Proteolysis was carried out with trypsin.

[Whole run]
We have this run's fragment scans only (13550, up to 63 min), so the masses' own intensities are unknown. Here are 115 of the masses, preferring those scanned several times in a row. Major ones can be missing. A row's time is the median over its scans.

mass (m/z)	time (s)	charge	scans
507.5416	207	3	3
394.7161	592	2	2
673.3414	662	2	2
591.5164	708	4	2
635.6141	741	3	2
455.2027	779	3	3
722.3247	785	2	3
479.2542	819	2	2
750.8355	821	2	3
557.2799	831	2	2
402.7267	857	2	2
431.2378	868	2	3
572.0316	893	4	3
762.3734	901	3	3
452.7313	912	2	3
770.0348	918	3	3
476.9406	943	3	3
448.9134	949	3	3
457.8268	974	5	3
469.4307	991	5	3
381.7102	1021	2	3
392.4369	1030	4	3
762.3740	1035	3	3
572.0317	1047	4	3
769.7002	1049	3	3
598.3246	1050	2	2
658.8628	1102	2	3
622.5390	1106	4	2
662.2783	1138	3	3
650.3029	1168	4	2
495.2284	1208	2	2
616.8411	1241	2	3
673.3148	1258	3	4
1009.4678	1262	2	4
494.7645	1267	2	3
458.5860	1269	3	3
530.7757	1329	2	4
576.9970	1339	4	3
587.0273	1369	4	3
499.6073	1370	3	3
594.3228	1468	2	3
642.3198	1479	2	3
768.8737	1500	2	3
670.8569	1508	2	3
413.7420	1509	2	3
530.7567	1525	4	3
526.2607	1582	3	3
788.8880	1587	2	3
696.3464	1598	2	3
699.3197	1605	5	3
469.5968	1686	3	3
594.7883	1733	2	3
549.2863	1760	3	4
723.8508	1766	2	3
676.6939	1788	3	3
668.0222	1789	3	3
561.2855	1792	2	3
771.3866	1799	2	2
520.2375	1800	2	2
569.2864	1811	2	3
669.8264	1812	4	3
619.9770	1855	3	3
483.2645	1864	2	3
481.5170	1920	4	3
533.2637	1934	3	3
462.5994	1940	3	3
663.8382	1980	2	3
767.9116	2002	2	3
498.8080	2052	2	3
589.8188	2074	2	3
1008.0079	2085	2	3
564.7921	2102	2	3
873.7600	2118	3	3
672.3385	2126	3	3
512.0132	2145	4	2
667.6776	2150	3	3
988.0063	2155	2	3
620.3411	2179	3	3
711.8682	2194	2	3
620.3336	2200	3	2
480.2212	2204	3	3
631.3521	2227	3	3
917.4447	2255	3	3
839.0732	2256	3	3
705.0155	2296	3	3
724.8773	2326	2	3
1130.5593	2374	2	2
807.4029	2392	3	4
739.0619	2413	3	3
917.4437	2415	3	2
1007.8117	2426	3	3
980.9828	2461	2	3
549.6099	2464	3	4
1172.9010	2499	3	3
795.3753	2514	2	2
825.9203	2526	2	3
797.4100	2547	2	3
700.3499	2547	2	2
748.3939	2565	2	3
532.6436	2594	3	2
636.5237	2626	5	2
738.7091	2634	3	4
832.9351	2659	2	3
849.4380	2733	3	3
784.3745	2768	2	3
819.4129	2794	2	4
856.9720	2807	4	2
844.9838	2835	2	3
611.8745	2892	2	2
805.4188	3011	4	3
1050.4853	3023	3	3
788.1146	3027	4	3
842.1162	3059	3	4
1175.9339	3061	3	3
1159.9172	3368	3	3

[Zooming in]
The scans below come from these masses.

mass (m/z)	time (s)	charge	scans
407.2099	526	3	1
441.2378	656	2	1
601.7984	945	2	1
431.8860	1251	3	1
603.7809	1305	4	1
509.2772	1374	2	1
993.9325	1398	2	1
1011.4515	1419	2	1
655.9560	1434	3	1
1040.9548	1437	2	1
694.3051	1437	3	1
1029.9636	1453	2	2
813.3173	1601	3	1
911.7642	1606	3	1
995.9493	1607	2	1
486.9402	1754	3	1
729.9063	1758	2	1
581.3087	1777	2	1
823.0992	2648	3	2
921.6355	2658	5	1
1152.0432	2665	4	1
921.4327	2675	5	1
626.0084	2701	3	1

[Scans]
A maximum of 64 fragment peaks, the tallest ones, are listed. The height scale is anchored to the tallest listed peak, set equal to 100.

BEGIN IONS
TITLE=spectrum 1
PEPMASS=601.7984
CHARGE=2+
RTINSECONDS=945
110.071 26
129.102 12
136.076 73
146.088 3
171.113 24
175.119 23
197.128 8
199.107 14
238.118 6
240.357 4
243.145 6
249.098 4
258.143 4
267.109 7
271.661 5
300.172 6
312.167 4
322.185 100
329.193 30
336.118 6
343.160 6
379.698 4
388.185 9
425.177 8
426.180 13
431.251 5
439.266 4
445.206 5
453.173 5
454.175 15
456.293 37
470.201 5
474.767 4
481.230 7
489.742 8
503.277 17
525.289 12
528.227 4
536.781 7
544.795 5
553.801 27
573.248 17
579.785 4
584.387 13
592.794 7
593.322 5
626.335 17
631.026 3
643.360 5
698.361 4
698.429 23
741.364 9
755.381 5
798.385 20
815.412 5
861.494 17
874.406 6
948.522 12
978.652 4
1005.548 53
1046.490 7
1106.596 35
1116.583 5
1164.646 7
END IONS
Fragment matches:
  175.12 y1 +R
  329.19 y3 +PG
  271.66 y5(2+) +GR
  643.36 y6 +T
  322.19 y6(2+)
  379.70 y7(2+) +D
  815.41 y8 +G
  489.74 y9(2+) +Y
  388.19 b3 +Q[-17.0265]LY
  445.21 b4 +G
  874.41 b8
  312.17 y3-NH3
  525.29 y5-NH3
  626.34 y6-NH3
  741.36 y7-NH3
  798.39 y8-NH3
  481.23 y9-NH3(2+)
  197.13 a2
  592.79 prec-H2O(2+)
  336.12 internal-YGD
  136.08 imm(Y)
Proposed sequence: Q[-17.0265]LYGDTGRPGR
Chance of being right: 0.70

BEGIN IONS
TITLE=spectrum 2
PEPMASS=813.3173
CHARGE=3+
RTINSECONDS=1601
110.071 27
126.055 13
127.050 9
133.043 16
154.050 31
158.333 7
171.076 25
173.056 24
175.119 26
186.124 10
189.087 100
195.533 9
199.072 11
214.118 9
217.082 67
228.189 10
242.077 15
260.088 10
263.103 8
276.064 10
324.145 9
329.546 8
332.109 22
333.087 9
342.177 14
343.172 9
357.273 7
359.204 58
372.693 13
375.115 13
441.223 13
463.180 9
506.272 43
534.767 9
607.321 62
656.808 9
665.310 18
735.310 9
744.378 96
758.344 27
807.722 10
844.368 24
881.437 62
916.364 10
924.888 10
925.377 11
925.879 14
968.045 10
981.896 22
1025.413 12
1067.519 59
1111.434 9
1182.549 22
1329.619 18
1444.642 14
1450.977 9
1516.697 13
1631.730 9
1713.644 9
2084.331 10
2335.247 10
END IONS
Fragment matches:
  175.12 y1 +R
  359.20 y3 +PS
  506.27 y4 +F
  607.32 y5 +T
  744.38 y6 +H
  372.69 y6(2+)
  881.44 y7 +H
  441.22 y7(2+)
  1067.52 y8 +W
  1182.55 y9 +D
  1329.62 y10 +F
  665.31 y10(2+)
  1444.64 y11 +D
  758.34 y12(2+) +A
  844.37 y14(2+) +GD
  981.90 y16(2+) +DC[+57.0215]
  1025.41 y17(2+) +S
  1111.43 y19(2+) +DG
  217.08 b2 +SE
  332.11 b3 +D
  342.18 y3-NH3
  199.07 b2-H2O
  189.09 a2
  173.06 internal-DG
  242.08 internal-DGS-H2O
  260.09 internal-DGS
  263.10 internal-DF
  276.06 internal-DC[+57.0215]
  324.15 internal-WH
  333.09 internal-DC[+57.0215]G
  375.12 internal-DGSD
  110.07 imm(H)
  133.04 imm(C(cam))
Proposed sequence: SEDGSDC[+57.0215]GDADFDWHHTFPSR
Chance of being right: 0.99

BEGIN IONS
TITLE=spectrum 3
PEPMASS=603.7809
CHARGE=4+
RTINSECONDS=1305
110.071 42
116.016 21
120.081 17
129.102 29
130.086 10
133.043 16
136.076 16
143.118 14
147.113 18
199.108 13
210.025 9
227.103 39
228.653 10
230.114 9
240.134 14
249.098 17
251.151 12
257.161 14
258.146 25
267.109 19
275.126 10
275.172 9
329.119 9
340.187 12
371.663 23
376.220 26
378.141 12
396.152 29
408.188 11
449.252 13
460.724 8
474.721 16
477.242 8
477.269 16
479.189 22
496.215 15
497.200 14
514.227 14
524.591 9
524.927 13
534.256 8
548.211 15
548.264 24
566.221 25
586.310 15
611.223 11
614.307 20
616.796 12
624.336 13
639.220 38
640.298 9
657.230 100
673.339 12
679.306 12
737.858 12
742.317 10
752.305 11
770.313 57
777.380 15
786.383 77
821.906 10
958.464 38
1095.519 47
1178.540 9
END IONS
Fragment matches:
  147.11 y1 +K
  275.17 y2 +Q
  376.22 y3 +T
  477.27 y4 +T
  624.34 y5 +F
  958.46 y8 +GNY
  1095.52 y9 +H
  548.26 y9(2+)
  616.80 y10(2+) +H
  673.34 y11(2+) +L
  737.86 y12(2+) +E
  786.38 y13(2+) +P
  524.59 y13(3+)
  821.91 y14(2+) +A
  267.11 b2 +EH
  396.15 b3 +E
  497.20 b4 +T
  657.23 b5 +C[+57.0215]
  329.12 b5(2+)
  770.31 b6 +L
  129.10 y1-H2O
  130.09 y1-NH3
  257.16 y2-H2O
  258.15 y2-NH3
  777.38 y13-H2O(2+)
  378.14 b3-H2O
  479.19 b4-H2O
  639.22 b5-H2O
  752.31 b6-H2O
  742.32 a6
  199.11 internal-PE-CO
  227.10 internal-PE
  230.11 internal-TQ
  251.15 internal-LH
  275.13 internal-HH
  340.19 internal-PEL
  614.31 internal-PELHH
  110.07 imm(H)
  120.08 imm(F)
  133.04 imm(C(cam))
  136.08 imm(Y)
  524.93 y13(3+) 13C
Proposed sequence: EHETC[+57.0215]LAPELHHGNYFTTQK
Chance of being right: 0.99

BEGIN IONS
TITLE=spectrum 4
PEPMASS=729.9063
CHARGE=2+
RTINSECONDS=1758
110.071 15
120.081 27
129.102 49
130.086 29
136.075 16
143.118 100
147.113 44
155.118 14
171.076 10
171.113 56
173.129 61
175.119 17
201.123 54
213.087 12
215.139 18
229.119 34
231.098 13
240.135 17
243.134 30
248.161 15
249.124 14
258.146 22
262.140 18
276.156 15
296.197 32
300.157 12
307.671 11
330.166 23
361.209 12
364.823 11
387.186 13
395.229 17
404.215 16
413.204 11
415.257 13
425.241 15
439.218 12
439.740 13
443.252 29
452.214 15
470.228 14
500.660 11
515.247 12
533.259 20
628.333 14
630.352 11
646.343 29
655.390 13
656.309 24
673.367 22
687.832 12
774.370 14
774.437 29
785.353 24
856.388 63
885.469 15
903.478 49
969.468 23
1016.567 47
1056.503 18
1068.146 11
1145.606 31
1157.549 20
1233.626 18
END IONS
Fragment matches:
  147.11 y1 +K
  276.16 y2 +E
  404.22 y3 +Q
  533.26 y4 +E
  646.34 y5 +L
  774.44 y6 +K
  903.48 y7 +E
  1016.57 y8 +I
  1145.61 y9 +E
  673.37 y11(2+) +SL
  201.12 b2 +LS
  443.25 b4 +LE
  129.10 y1-H2O
  130.09 y1-NH3
  258.15 y2-H2O
  387.19 y3-NH3
  515.25 y4-H2O
  628.33 y5-H2O
  885.47 y7-H2O
  296.20 b3-H2O
  425.24 b4-H2O
  173.13 a2
  415.26 a4
  330.17 internal-SLE
Proposed sequence: LSLEIEKLEQEK
Chance of being right: 0.99

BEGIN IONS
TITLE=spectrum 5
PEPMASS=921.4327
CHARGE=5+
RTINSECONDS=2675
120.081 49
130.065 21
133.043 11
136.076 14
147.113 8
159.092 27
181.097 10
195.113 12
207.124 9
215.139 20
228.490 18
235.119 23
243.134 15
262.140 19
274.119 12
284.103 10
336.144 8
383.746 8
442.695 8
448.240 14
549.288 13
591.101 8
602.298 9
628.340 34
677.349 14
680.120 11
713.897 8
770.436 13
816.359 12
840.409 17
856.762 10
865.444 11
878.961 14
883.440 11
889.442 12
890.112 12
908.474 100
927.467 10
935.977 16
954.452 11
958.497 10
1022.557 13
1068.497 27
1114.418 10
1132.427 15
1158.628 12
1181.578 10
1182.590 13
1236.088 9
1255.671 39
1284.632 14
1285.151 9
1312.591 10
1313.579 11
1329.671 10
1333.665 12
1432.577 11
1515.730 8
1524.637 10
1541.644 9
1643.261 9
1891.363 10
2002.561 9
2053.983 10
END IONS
Fragment matches: no assignments
Proposed sequence: unassigned

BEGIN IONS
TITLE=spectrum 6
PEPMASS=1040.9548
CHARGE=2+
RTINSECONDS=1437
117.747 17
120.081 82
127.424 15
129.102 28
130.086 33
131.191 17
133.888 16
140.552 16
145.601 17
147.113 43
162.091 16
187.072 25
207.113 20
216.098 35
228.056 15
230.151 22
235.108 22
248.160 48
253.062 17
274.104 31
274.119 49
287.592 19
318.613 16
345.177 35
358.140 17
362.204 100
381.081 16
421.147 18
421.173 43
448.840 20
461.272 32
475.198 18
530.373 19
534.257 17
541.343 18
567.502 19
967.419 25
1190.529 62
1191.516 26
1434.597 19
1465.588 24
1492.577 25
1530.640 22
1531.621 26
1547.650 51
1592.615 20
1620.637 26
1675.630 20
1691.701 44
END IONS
Fragment matches:
  147.11 y1 +K
  248.16 y2 +T
  362.20 y3 +N
  461.27 y4 +V
  1547.65 y13
  967.42 y17(2+)
  235.11 b2 +FS
  421.17 b4 +GE
  534.26 b5 +L
  1492.58 b13
  1620.64 b14 +Q
  129.10 y1-H2O
  130.09 y1-NH3
  230.15 y2-H2O
  345.18 y3-NH3
  274.12 b3-H2O
  207.11 a2
  187.07 internal-GE
  216.10 internal-SQ
  274.10 internal-SGE
  120.08 imm(F)
Proposed sequence: FSGELNNEGC[+57.0215]FSQQVNTK with a sodium ion in place of a proton (+21.982 Da) (unlocalised)
Chance of being right: 0.90

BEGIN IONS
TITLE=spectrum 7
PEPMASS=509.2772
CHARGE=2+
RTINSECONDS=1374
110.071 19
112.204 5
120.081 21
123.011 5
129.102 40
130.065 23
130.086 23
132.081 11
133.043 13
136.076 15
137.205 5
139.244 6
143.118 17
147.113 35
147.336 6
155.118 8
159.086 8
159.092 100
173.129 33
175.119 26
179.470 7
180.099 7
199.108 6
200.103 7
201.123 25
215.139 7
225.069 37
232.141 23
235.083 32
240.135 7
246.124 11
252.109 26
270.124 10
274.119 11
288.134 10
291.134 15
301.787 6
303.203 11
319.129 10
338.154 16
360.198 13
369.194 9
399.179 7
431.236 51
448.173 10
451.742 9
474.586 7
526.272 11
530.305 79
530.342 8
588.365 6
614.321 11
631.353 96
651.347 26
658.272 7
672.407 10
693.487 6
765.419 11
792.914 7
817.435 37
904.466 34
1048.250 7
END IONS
Fragment matches:
  175.12 y1 +R
  232.14 y2 +G
  360.20 y3 +Q
  431.24 y4 +A
  530.31 y5 +V
  631.35 y6 +T
  817.44 y7 +W
  904.47 y8 +S
  201.12 b2 +LS
  614.32 y6-NH3
  369.19 b3-H2O
  173.13 a2
  200.10 internal-AQ
  246.12 internal-SW-CO
  270.12 internal-WT-H2O
  274.12 internal-SW
  288.13 internal-WT
  159.09 imm(W)
Proposed sequence: LSWTVAQGR
Chance of being right: 0.99

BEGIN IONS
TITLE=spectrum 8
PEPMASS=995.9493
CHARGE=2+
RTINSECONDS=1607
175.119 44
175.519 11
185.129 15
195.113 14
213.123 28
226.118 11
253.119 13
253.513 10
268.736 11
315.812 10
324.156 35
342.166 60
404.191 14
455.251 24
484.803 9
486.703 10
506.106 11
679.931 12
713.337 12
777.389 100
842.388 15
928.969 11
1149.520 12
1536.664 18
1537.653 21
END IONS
Fragment matches:
  175.12 y1 +R
  404.19 y3 +ND
  777.39 y6 +PYL
  1149.52 y9 +QED
  1536.66 y12 +EEE
  213.12 b2 +[+26.0157]-VS
  342.17 b3 +E
  455.25 b4 +I
  713.34 b6 +EE
  842.39 b7 +E
  195.11 b2-H2O
  324.16 b3-H2O
  185.13 a2
Proposed sequence: [+26.0157]-VSEIEEEQEDPYLNDR
Chance of being right: 0.90

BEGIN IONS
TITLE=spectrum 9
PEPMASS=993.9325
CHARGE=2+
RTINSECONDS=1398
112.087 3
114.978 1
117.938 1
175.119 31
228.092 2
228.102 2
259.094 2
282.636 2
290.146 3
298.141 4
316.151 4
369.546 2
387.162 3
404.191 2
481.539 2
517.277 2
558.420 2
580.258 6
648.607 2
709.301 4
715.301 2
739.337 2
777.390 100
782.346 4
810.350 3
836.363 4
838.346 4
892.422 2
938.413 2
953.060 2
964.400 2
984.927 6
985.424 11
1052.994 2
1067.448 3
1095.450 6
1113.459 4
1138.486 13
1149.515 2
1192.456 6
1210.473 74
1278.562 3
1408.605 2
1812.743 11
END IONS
Compared with scan 8, this peptide measures about 4.03 Da lighter. The peaks in common include that scan's y1, y3, y6 and y9. Shifted by that mass: that scan's b6 to 709.30, b7 to 838.35.
Fragment matches:
  175.12 y1 +R
  290.15 y2 +D
  404.19 y3 +N
  517.28 y4 +L
  777.39 y6 +PY
  892.42 y7 +D
  1149.52 y9 +QE
  1278.56 y10 +E
  836.36 y13(2+) +IE[+21.9819]E
  316.15 b3 +VSE
  580.26 b5 +IE[+21.9819]
  709.30 b6 +E
  838.35 b7 +E
  1095.45 b9 +QE
  1210.47 b10 +D
  1812.74 b15
  387.16 y3-NH3
  298.14 b3-H2O
  1192.46 b10-H2O
  810.35 a7
  1067.45 a9
  984.93 prec-H2O(2+)
  985.42 prec-NH3(2+)
  259.09 internal-EE
  112.09 imm(R-NH3)
Proposed sequence: VSEIEEEQEDPYLNDR with a sodium ion in place of a proton (+21.982 Da); the site is not settled
Chance of being right: 0.90

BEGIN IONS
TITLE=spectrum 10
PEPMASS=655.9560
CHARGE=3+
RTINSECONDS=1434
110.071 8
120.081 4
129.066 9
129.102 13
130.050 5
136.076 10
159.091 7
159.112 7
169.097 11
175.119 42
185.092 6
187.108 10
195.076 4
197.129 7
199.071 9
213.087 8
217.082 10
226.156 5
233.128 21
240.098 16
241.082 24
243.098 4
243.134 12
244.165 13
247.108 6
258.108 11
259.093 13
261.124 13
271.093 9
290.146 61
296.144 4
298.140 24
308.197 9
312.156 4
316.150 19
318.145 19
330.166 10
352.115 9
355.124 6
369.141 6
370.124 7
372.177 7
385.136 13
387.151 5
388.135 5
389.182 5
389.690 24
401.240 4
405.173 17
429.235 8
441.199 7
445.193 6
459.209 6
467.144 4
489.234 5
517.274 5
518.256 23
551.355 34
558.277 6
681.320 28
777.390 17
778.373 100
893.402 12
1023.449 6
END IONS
Relative to scan 9, this peptide measures about 21.00 Da lighter. The peaks in common include scan 9's b3, y1 and y2.
Fragment matches:
  175.12 y1 +R
  290.15 y2 +D
  405.17 y3 +N[+0.9840]
  518.26 y4 +L
  681.32 y5 +Y
  778.37 y6 +P
  389.69 y6(2+)
  893.40 y7 +D
  187.11 b2 +VS
  316.15 b3 +E
  429.24 b4 +I
  558.28 b5 +E
  169.10 b2-H2O
  298.14 b3-H2O
  159.11 a2
  401.24 a4
  185.09 internal-DP-CO
  199.07 internal-SE-H2O
  213.09 internal-DP
  217.08 internal-SE
  233.13 internal-PY-CO
  240.10 internal-EQ-H2O
  241.08 internal-EE-H2O
  243.13 internal-EI
  258.11 internal-EQ
  259.09 internal-EE
  261.12 internal-PY
  312.16 internal-SEI-H2O
  330.17 internal-SEI
  369.14 internal-EEQ-H2O
  370.12 internal-EEE-H2O
  372.18 internal-EIE
  387.15 internal-EEQ
  388.14 internal-EEE
  459.21 internal-SEIE
  489.23 internal-DPYL
  136.08 imm(Y)
Proposed sequence: VSEIEEEQEDPYLN[+0.9840]DR
Chance of being right: 0.99

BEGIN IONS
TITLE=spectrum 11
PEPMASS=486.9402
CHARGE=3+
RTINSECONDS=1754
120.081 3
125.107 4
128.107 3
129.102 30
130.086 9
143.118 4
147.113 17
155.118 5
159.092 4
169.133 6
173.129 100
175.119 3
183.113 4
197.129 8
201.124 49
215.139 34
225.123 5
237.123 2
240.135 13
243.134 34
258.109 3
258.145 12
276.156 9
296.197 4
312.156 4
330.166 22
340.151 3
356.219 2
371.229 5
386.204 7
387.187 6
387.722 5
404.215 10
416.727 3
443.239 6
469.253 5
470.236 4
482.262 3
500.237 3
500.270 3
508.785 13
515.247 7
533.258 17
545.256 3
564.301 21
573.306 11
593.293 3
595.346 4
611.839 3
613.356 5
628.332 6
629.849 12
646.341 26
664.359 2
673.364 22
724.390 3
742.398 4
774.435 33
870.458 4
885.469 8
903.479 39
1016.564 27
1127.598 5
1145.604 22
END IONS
The same neutral mass as scan 4, at another charge and at about the same time. Shared peaks include scan 4's y3, y4, y5, y6, y7, y8, y9 and y11(2+).
Fragment matches:
  147.11 y1 +K
  276.16 y2 +E
  404.22 y3 +Q
  533.26 y4 +E
  646.34 y5 +L
  774.44 y6 +K
  387.72 y6(2+)
  903.48 y7 +E
  1016.56 y8 +I
  508.79 y8(2+)
  1145.60 y9 +E
  573.31 y9(2+)
  629.85 y10(2+) +L
  673.36 y11(2+) +S
  201.12 b2 +LS
  129.10 y1-H2O
  130.09 y1-NH3
  258.15 y2-H2O
  386.20 y3-H2O
  387.19 y3-NH3
  515.25 y4-H2O
  628.33 y5-H2O
  885.47 y7-H2O
  443.24 y7-H2O(2+)
  500.27 y8-NH3(2+)
  1127.60 y9-H2O
  564.30 y9-H2O(2+)
  664.36 y11-H2O(2+)
  183.11 b2-H2O
  296.20 b3-H2O
  173.13 a2
  215.14 internal-LE-CO
  225.12 internal-LE-H2O
  243.13 internal-LE
  258.11 internal-EQ
  312.16 internal-SLE-H2O
  330.17 internal-SLE
  356.22 internal-LEI
  371.23 internal-IEK
  500.24 internal-LEQE
Proposed sequence: LSLEIEKLEQEK
Chance of being right: 0.99

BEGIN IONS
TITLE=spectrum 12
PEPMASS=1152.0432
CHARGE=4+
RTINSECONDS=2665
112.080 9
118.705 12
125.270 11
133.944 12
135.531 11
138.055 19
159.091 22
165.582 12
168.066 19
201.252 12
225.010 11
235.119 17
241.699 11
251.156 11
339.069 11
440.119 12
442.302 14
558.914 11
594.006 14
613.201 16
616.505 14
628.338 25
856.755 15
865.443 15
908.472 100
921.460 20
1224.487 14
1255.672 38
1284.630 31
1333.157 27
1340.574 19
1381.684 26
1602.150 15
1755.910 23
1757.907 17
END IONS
Fragment matches:
  908.47 y7
  1255.67 y10 +PHI
  628.34 y10(2+)
  1755.91 y15
  1284.63 y22(2+)
  856.76 y22(3+)
  1333.16 y23(2+) +P
  1381.68 y24(2+) +P
  921.46 y24(3+)
  865.44 b8
  1340.57 b12
  235.12 internal-PH
  159.09 imm(W)
Proposed sequence: LEGDSLIHC[+57.0215]EADNSWNPPPPTC[+57.0215]ELN[+0.9840]GC[+57.0215]LGLPHIPHALWER isolated at M+2
Chance of being right: 0.60

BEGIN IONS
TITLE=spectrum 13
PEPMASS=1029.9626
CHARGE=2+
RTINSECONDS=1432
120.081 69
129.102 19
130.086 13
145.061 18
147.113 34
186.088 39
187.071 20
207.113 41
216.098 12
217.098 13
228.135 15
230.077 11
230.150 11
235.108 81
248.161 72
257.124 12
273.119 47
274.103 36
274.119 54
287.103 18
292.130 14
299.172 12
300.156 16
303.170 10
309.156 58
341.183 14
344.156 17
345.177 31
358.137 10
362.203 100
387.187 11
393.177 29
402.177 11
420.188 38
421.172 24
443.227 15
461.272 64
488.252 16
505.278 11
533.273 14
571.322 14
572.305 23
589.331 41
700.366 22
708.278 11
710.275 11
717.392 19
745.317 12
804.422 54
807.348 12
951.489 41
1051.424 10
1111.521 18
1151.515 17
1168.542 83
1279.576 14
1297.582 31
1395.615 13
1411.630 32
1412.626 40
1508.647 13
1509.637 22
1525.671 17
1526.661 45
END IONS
Against scan 6, this peptide measures about 21.98 Da lighter. Recurring here: scan 6's b2, b4, y1, y2, y3 and y4. Moved by the same mass: that scan's y13 to 1525.67.
Fragment matches:
  147.11 y1 +K
  248.16 y2 +T
  362.20 y3 +N
  461.27 y4 +V
  589.33 y5 +Q
  717.39 y6 +Q
  804.42 y7 +S
  951.49 y8 +F
  1111.52 y9 +C[+57.0215]
  1168.54 y10 +G
  1297.58 y11 +E
  1411.63 y12 +N
  1525.67 y13 +N
  235.11 b2 +FS
  292.13 b3 +G
  421.17 b4 +E
  129.10 y1-H2O
  130.09 y1-NH3
  230.15 y2-H2O
  345.18 y3-NH3
  571.32 y5-H2O
  572.31 y5-NH3
  700.37 y6-NH3
  1151.52 y10-NH3
  1279.58 y11-H2O
  1508.65 y13-NH3
  217.10 b2-H2O
  274.12 b3-H2O
  745.32 b7-NH3
  207.11 a2
  393.18 a4
  145.06 internal-SG
  187.07 internal-GE
  216.10 internal-SQ
  228.14 internal-LN
  257.12 internal-QQ
  274.10 internal-SGE
  300.16 internal-GEL
  344.16 internal-SQQ
  358.14 internal-NNE
  387.19 internal-SGEL
  443.23 internal-SQQV
  120.08 imm(F)
  1412.63 y12 13C
Proposed sequence: FSGELNNEGC[+57.0215]FSQQVNTK
Chance of being right: 0.99

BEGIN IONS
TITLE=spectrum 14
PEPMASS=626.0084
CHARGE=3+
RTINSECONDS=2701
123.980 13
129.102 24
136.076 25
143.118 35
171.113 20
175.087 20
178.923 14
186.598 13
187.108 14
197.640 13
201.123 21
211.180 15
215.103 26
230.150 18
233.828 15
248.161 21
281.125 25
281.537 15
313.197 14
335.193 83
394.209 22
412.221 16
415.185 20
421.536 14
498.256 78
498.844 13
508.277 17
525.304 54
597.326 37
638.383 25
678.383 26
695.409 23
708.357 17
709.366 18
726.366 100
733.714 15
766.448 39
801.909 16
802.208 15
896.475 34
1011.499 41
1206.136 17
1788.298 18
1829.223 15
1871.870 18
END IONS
Fragment matches:
  248.16 y2 +TK
  335.19 y3 +S
  498.26 y4 +Y
  597.33 y5 +V
  726.37 y6 +E
  896.48 y8 +GI
  1011.50 y9 +D
  412.22 b4
  525.30 b5 +L
  638.38 b6 +L
  695.41 b7 +G
  766.45 b8 +A
  129.10 y1-H2O
  230.15 y2-H2O
  708.36 y6-H2O
  281.13 b3-H2O
  394.21 b4-H2O
  508.28 b5-NH3
  678.38 b7-NH3
  143.12 internal-LG-CO
  171.11 internal-LG
  187.11 internal-VD-CO
  201.12 internal-SL
  215.10 internal-VD
  415.19 internal-DGIE
  136.08 imm(Y)
Proposed sequence: NPSLLLGAVDGIEVYSTK
Chance of being right: 0.99

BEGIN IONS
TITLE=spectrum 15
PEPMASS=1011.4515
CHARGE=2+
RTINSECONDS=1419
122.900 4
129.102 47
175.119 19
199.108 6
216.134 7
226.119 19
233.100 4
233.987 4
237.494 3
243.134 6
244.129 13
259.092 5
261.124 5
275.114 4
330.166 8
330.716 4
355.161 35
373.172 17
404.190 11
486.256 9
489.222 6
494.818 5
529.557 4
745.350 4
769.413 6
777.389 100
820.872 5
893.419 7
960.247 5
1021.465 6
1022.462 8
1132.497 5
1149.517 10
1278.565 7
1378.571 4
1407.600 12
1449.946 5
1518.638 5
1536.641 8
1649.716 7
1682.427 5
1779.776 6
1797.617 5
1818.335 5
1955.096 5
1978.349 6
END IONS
Relative to scan 8, the neutral mass is about 31.00 Da heavier. Recurring here: scan 8's y1, y3, y6, y9 and y12. Shifted by that mass: scan 8's b2 to 244.13, b3 to 373.17, b4 to 486.26.
Fragment matches:
  175.12 y1 +R
  404.19 y3 +ND
  777.39 y6 +PYL
  1021.47 y8 +ED
  1149.52 y9 +Q
  1278.57 y10 +E
  1407.60 y11 +E
  1536.64 y12 +E
  1649.72 y13 +I
  244.13 b2 +[+57.0215]-VS
  373.17 b3 +E
  486.26 b4 +I
  1132.50 y9-NH3
  1518.64 y12-H2O
  226.12 b2-H2O
  355.16 b3-H2O
  129.10 a1
  216.13 a2
  243.13 internal-EI
  259.09 internal-EE
  261.12 internal-PY
  330.17 internal-SEI
Proposed sequence: [+57.0215]-VSEIEEEQEDPYLNDR
Chance of being right: 0.70

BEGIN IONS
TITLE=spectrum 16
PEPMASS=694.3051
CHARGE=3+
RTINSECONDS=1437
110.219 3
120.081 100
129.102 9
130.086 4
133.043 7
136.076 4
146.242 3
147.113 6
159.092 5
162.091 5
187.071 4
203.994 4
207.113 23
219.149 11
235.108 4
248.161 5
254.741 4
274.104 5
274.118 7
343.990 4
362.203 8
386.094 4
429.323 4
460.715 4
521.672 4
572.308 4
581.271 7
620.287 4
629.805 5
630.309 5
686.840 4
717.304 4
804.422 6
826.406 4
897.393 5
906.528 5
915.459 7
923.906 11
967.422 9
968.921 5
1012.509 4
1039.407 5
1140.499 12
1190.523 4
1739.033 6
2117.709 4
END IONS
Fragment matches:
  147.11 y1 +K
  248.16 y2 +T
  362.20 y3 +N
  804.42 y7
  717.30 y12(2+)
  923.91 y16(2+)
  967.42 y17(2+) +S
  235.11 b2 +FS
  129.10 y1-H2O
  130.09 y1-NH3
  572.31 y5-NH3
  274.12 b3-H2O
  207.11 a2
  187.07 internal-GE
  274.10 internal-SGE
  120.08 imm(F)
  133.04 imm(C(cam))
Proposed sequence: FSGELNNEGC[+57.0215]FSQQVNTK with a sodium ion in place of a proton (+21.982 Da) (unlocalised)
Chance of being right: 0.40

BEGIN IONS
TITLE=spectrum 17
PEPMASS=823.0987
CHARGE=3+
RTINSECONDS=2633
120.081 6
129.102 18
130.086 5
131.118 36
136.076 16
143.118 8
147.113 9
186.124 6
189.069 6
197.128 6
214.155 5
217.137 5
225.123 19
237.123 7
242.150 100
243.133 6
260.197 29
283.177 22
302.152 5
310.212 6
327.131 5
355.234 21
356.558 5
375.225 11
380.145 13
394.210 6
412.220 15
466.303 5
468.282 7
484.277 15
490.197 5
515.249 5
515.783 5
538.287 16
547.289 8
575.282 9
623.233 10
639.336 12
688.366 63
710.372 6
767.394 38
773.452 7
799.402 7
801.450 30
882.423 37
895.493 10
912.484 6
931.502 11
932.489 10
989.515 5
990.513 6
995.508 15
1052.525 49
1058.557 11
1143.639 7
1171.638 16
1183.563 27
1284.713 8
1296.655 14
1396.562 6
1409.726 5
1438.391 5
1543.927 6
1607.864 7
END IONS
Fragment matches:
  147.11 y1 +K
  260.20 y2 +L
  375.23 y3 +D
  538.29 y4 +Y
  639.34 y5 +T
  710.37 y6 +A
  767.39 y7 +G
  882.42 y8 +D
  995.51 y9 +L
  1052.53 y10 +G
  1183.56 y11 +M
  1296.66 y12 +I
  1409.73 y13 +L
  242.15 b2 +LQ
  355.23 b3 +L
  484.28 b4 +E
  895.49 b8
  1058.56 b9 +Y
  1171.64 b10 +L
  1284.71 b11 +I
  129.10 y1-H2O
  130.09 y1-NH3
  225.12 b2-NH3
  214.16 a2
  1143.64 a10
  186.12 internal-GK
  189.07 internal-MG
  243.13 internal-LE
  283.18 internal-PGK
  302.15 internal-IMG
  380.15 internal-TYD
  412.22 internal-EPGK
  575.28 internal-PGKEY
  688.37 internal-PGKEYL
  136.08 imm(Y)
Proposed sequence: LQLEPGKEYLIMGLDGATYDLK
Chance of being right: 0.99

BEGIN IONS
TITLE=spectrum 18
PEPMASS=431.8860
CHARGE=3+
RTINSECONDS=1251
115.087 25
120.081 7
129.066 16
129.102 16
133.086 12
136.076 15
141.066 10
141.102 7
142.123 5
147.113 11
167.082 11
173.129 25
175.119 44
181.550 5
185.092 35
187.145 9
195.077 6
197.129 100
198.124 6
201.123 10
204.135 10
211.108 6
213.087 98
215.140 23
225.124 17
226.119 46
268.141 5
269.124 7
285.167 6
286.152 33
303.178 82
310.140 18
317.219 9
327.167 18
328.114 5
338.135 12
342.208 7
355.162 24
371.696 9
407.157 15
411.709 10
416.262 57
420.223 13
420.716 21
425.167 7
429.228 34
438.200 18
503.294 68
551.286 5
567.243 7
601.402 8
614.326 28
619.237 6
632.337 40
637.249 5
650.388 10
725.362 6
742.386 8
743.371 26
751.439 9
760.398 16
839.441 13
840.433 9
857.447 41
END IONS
Fragment matches: no assignments
Proposed sequence: no peptide assigned

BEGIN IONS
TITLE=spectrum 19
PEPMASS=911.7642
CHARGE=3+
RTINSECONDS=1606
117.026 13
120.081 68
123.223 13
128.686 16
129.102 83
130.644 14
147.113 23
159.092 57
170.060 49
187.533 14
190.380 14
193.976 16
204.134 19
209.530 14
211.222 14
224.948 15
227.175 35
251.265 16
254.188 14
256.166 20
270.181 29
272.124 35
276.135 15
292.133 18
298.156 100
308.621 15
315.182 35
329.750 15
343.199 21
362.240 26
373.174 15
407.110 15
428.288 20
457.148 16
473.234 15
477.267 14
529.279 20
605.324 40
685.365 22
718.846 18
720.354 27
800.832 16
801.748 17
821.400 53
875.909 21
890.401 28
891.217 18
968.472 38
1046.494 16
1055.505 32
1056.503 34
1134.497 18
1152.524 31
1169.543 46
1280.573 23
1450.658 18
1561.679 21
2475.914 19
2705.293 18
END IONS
Fragment matches:
  147.11 y1 +K
  362.24 y3 +SK
  477.27 y4 +D
  605.32 y5 +Q
  720.35 y6 +D
  821.40 y7 +T
  968.47 y8 +F
  1055.51 y9 +S
  1169.54 y10 +N
  315.18 b2 +WK
  529.28 b4 +VD
  685.37 b6 +GV
  718.85 b13(2+)
  129.10 y1-H2O
  1152.52 y10-NH3
  1280.57 y11-NH3
  298.16 b2-NH3
  272.12 internal-VDG
  276.14 internal-FQ
  343.20 internal-KVD
  373.17 internal-DGVT
  120.08 imm(F)
  159.09 imm(W)
  1056.50 y9 13C
Proposed sequence: WKVDGVTQSSSNFQNSFTDQDSKK
Chance of being right: 0.99

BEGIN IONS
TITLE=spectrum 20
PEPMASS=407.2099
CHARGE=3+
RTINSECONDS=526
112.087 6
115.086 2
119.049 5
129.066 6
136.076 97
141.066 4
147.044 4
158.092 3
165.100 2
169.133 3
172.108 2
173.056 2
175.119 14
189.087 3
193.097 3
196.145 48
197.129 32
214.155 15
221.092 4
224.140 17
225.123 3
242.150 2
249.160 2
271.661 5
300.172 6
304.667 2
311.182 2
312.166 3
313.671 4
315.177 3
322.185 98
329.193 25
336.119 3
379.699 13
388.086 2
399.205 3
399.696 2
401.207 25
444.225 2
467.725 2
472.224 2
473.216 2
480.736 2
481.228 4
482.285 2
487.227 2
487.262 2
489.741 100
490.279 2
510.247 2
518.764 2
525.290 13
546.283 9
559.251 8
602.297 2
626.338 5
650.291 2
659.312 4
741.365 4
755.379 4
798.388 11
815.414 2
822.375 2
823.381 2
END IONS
Fragment matches:
  175.12 y1 +R
  329.19 y3 +PG
  165.10 y3(2+)
  271.66 y5(2+) +GR
  322.19 y6(2+) +T
  379.70 y7(2+) +D
  815.41 y8 +G
  489.74 y9(2+) +Y
  546.28 y10(2+) +L
  242.15 b2 +QL
  158.09 y1-NH3
  311.18 y3-H2O
  312.17 y3-NH3
  525.29 y5-NH3
  626.34 y6-NH3
  313.67 y6-NH3(2+)
  741.37 y7-NH3
  798.39 y8-NH3
  399.21 y8-H2O(2+)
  399.70 y8-NH3(2+)
  480.74 y9-H2O(2+)
  481.23 y9-NH3(2+)
  224.14 b2-H2O
  225.12 b2-NH3
  444.23 b4-H2O
  559.25 b5-H2O
  214.16 a2
  401.21 prec-H2O(3+)
  173.06 internal-GD
  193.10 internal-YG-CO
  221.09 internal-YG
  315.18 internal-TGR
  336.12 internal-YGD
  112.09 imm(R-NH3)
  136.08 imm(Y)
Proposed sequence: QLYGDTGRPGR
Chance of being right: 0.99

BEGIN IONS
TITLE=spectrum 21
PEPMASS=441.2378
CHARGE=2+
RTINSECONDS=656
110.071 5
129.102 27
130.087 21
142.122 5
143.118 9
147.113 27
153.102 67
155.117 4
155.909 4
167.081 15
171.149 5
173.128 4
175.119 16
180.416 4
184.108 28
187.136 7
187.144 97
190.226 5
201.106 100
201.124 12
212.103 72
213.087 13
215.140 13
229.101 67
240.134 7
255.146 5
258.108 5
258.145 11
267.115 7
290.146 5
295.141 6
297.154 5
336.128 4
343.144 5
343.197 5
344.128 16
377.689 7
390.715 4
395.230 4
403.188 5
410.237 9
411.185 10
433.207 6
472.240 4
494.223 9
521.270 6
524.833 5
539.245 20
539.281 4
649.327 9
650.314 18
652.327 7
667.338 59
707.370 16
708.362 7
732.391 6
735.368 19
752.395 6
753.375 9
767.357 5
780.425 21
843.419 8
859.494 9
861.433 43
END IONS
Fragment matches: no assignments
Proposed sequence: unidentified

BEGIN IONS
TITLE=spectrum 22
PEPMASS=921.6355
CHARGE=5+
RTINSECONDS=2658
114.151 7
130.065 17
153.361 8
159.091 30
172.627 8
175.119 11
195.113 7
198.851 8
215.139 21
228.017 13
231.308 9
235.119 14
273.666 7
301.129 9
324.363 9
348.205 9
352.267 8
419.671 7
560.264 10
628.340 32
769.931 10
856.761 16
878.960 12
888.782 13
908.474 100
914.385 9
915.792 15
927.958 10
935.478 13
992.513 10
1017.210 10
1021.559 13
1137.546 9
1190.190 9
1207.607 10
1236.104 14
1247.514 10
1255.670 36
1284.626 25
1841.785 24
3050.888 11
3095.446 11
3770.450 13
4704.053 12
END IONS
Fragment matches:
  175.12 y1 +R
  908.47 y7
  1021.56 y8 +I
  1255.67 y10 +PH
  628.34 y10(2+)
  769.93 y13(2+) +LGL
  992.51 y17(2+)
  1236.10 y21(2+)
  1284.63 y22(2+) +P
  856.76 y22(3+)
  1841.79 b16
  215.14 a2
  195.11 internal-PP
  235.12 internal-PH
  301.13 internal-WN
  348.21 internal-LPH
  159.09 imm(W)
Proposed sequence: LEGDSLIHC[+57.0215]EADNSWNPPPPTC[+57.0215]ELN[+0.9840]GC[+57.0215]LGLPHIPHALWER isolated at M+1
Chance of being right: 0.55

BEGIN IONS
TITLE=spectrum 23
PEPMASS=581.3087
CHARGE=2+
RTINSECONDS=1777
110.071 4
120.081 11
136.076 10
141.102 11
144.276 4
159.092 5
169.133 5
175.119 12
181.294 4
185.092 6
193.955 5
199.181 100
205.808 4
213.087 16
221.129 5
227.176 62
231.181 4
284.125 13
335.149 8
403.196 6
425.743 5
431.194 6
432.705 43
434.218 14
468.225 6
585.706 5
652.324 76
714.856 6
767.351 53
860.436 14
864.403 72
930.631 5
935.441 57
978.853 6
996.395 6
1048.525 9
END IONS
Fragment matches:
  175.12 y1 +R
  335.15 y2 +C[+57.0215]
  434.22 y3 +V
  652.32 y5 +AF
  767.35 y6 +D
  864.40 y7 +P
  432.71 y7(2+)
  935.44 y8 +A
  468.23 y8(2+)
  1048.53 y9 +I
  227.18 b2 +II
  199.18 a2
  185.09 internal-PD-CO
  213.09 internal-PD
  284.13 internal-APD
  431.19 internal-PDAF
  120.08 imm(F)
Proposed sequence: IIAPDAFVC[+57.0215]R
Chance of being right: 0.99

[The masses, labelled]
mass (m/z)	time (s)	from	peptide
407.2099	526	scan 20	QLYGDTGRPGR
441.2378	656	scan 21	unknown
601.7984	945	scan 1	Q[-17.0265]LYGDTGRPGR (uncertain)
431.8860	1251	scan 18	unknown
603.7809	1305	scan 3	EHETC[+57.0215]LAPELHHGNYFTTQK
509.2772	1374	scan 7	LSWTVAQGR
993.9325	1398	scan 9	VSEIEEEQEDPYLNDR + a sodium ion in place of a proton (+21.982 Da) (site open)
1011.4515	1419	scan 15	[+57.0215]-VSEIEEEQEDPYLNDR (uncertain)
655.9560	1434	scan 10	VSEIEEEQEDPYLN[+0.9840]DR
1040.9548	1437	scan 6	FSGELNNEGC[+57.0215]FSQQVNTK, carrying a sodium ion in place of a proton (+21.982 Da) at an undetermined site
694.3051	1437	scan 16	FSGELNNEGC[+57.0215]FSQQVNTK with a sodium ion in place of a proton (+21.982 Da); the site is not settled (only a guess)
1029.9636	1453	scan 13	FSGELNNEGC[+57.0215]FSQQVNTK
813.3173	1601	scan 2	SEDGSDC[+57.0215]GDADFDWHHTFPSR
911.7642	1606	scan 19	WKVDGVTQSSSNFQNSFTDQDSKK
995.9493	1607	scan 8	[+26.0157]-VSEIEEEQEDPYLNDR
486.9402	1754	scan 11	LSLEIEKLEQEK
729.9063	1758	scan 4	LSLEIEKLEQEK
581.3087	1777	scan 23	IIAPDAFVC[+57.0215]R
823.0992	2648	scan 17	LQLEPGKEYLIMGLDGATYDLK
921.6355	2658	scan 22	LEGDSLIHC[+57.0215]EADNSWNPPPPTC[+57.0215]ELN[+0.9840]GC[+57.0215]LGLPHIPHALWER isolated at M+1 (uncertain)
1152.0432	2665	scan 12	LEGDSLIHC[+57.0215]EADNSWNPPPPTC[+57.0215]ELN[+0.9840]GC[+57.0215]LGLPHIPHALWER isolated at M+2 (uncertain)
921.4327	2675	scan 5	unknown
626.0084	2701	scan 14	NPSLLLGAVDGIEVYSTK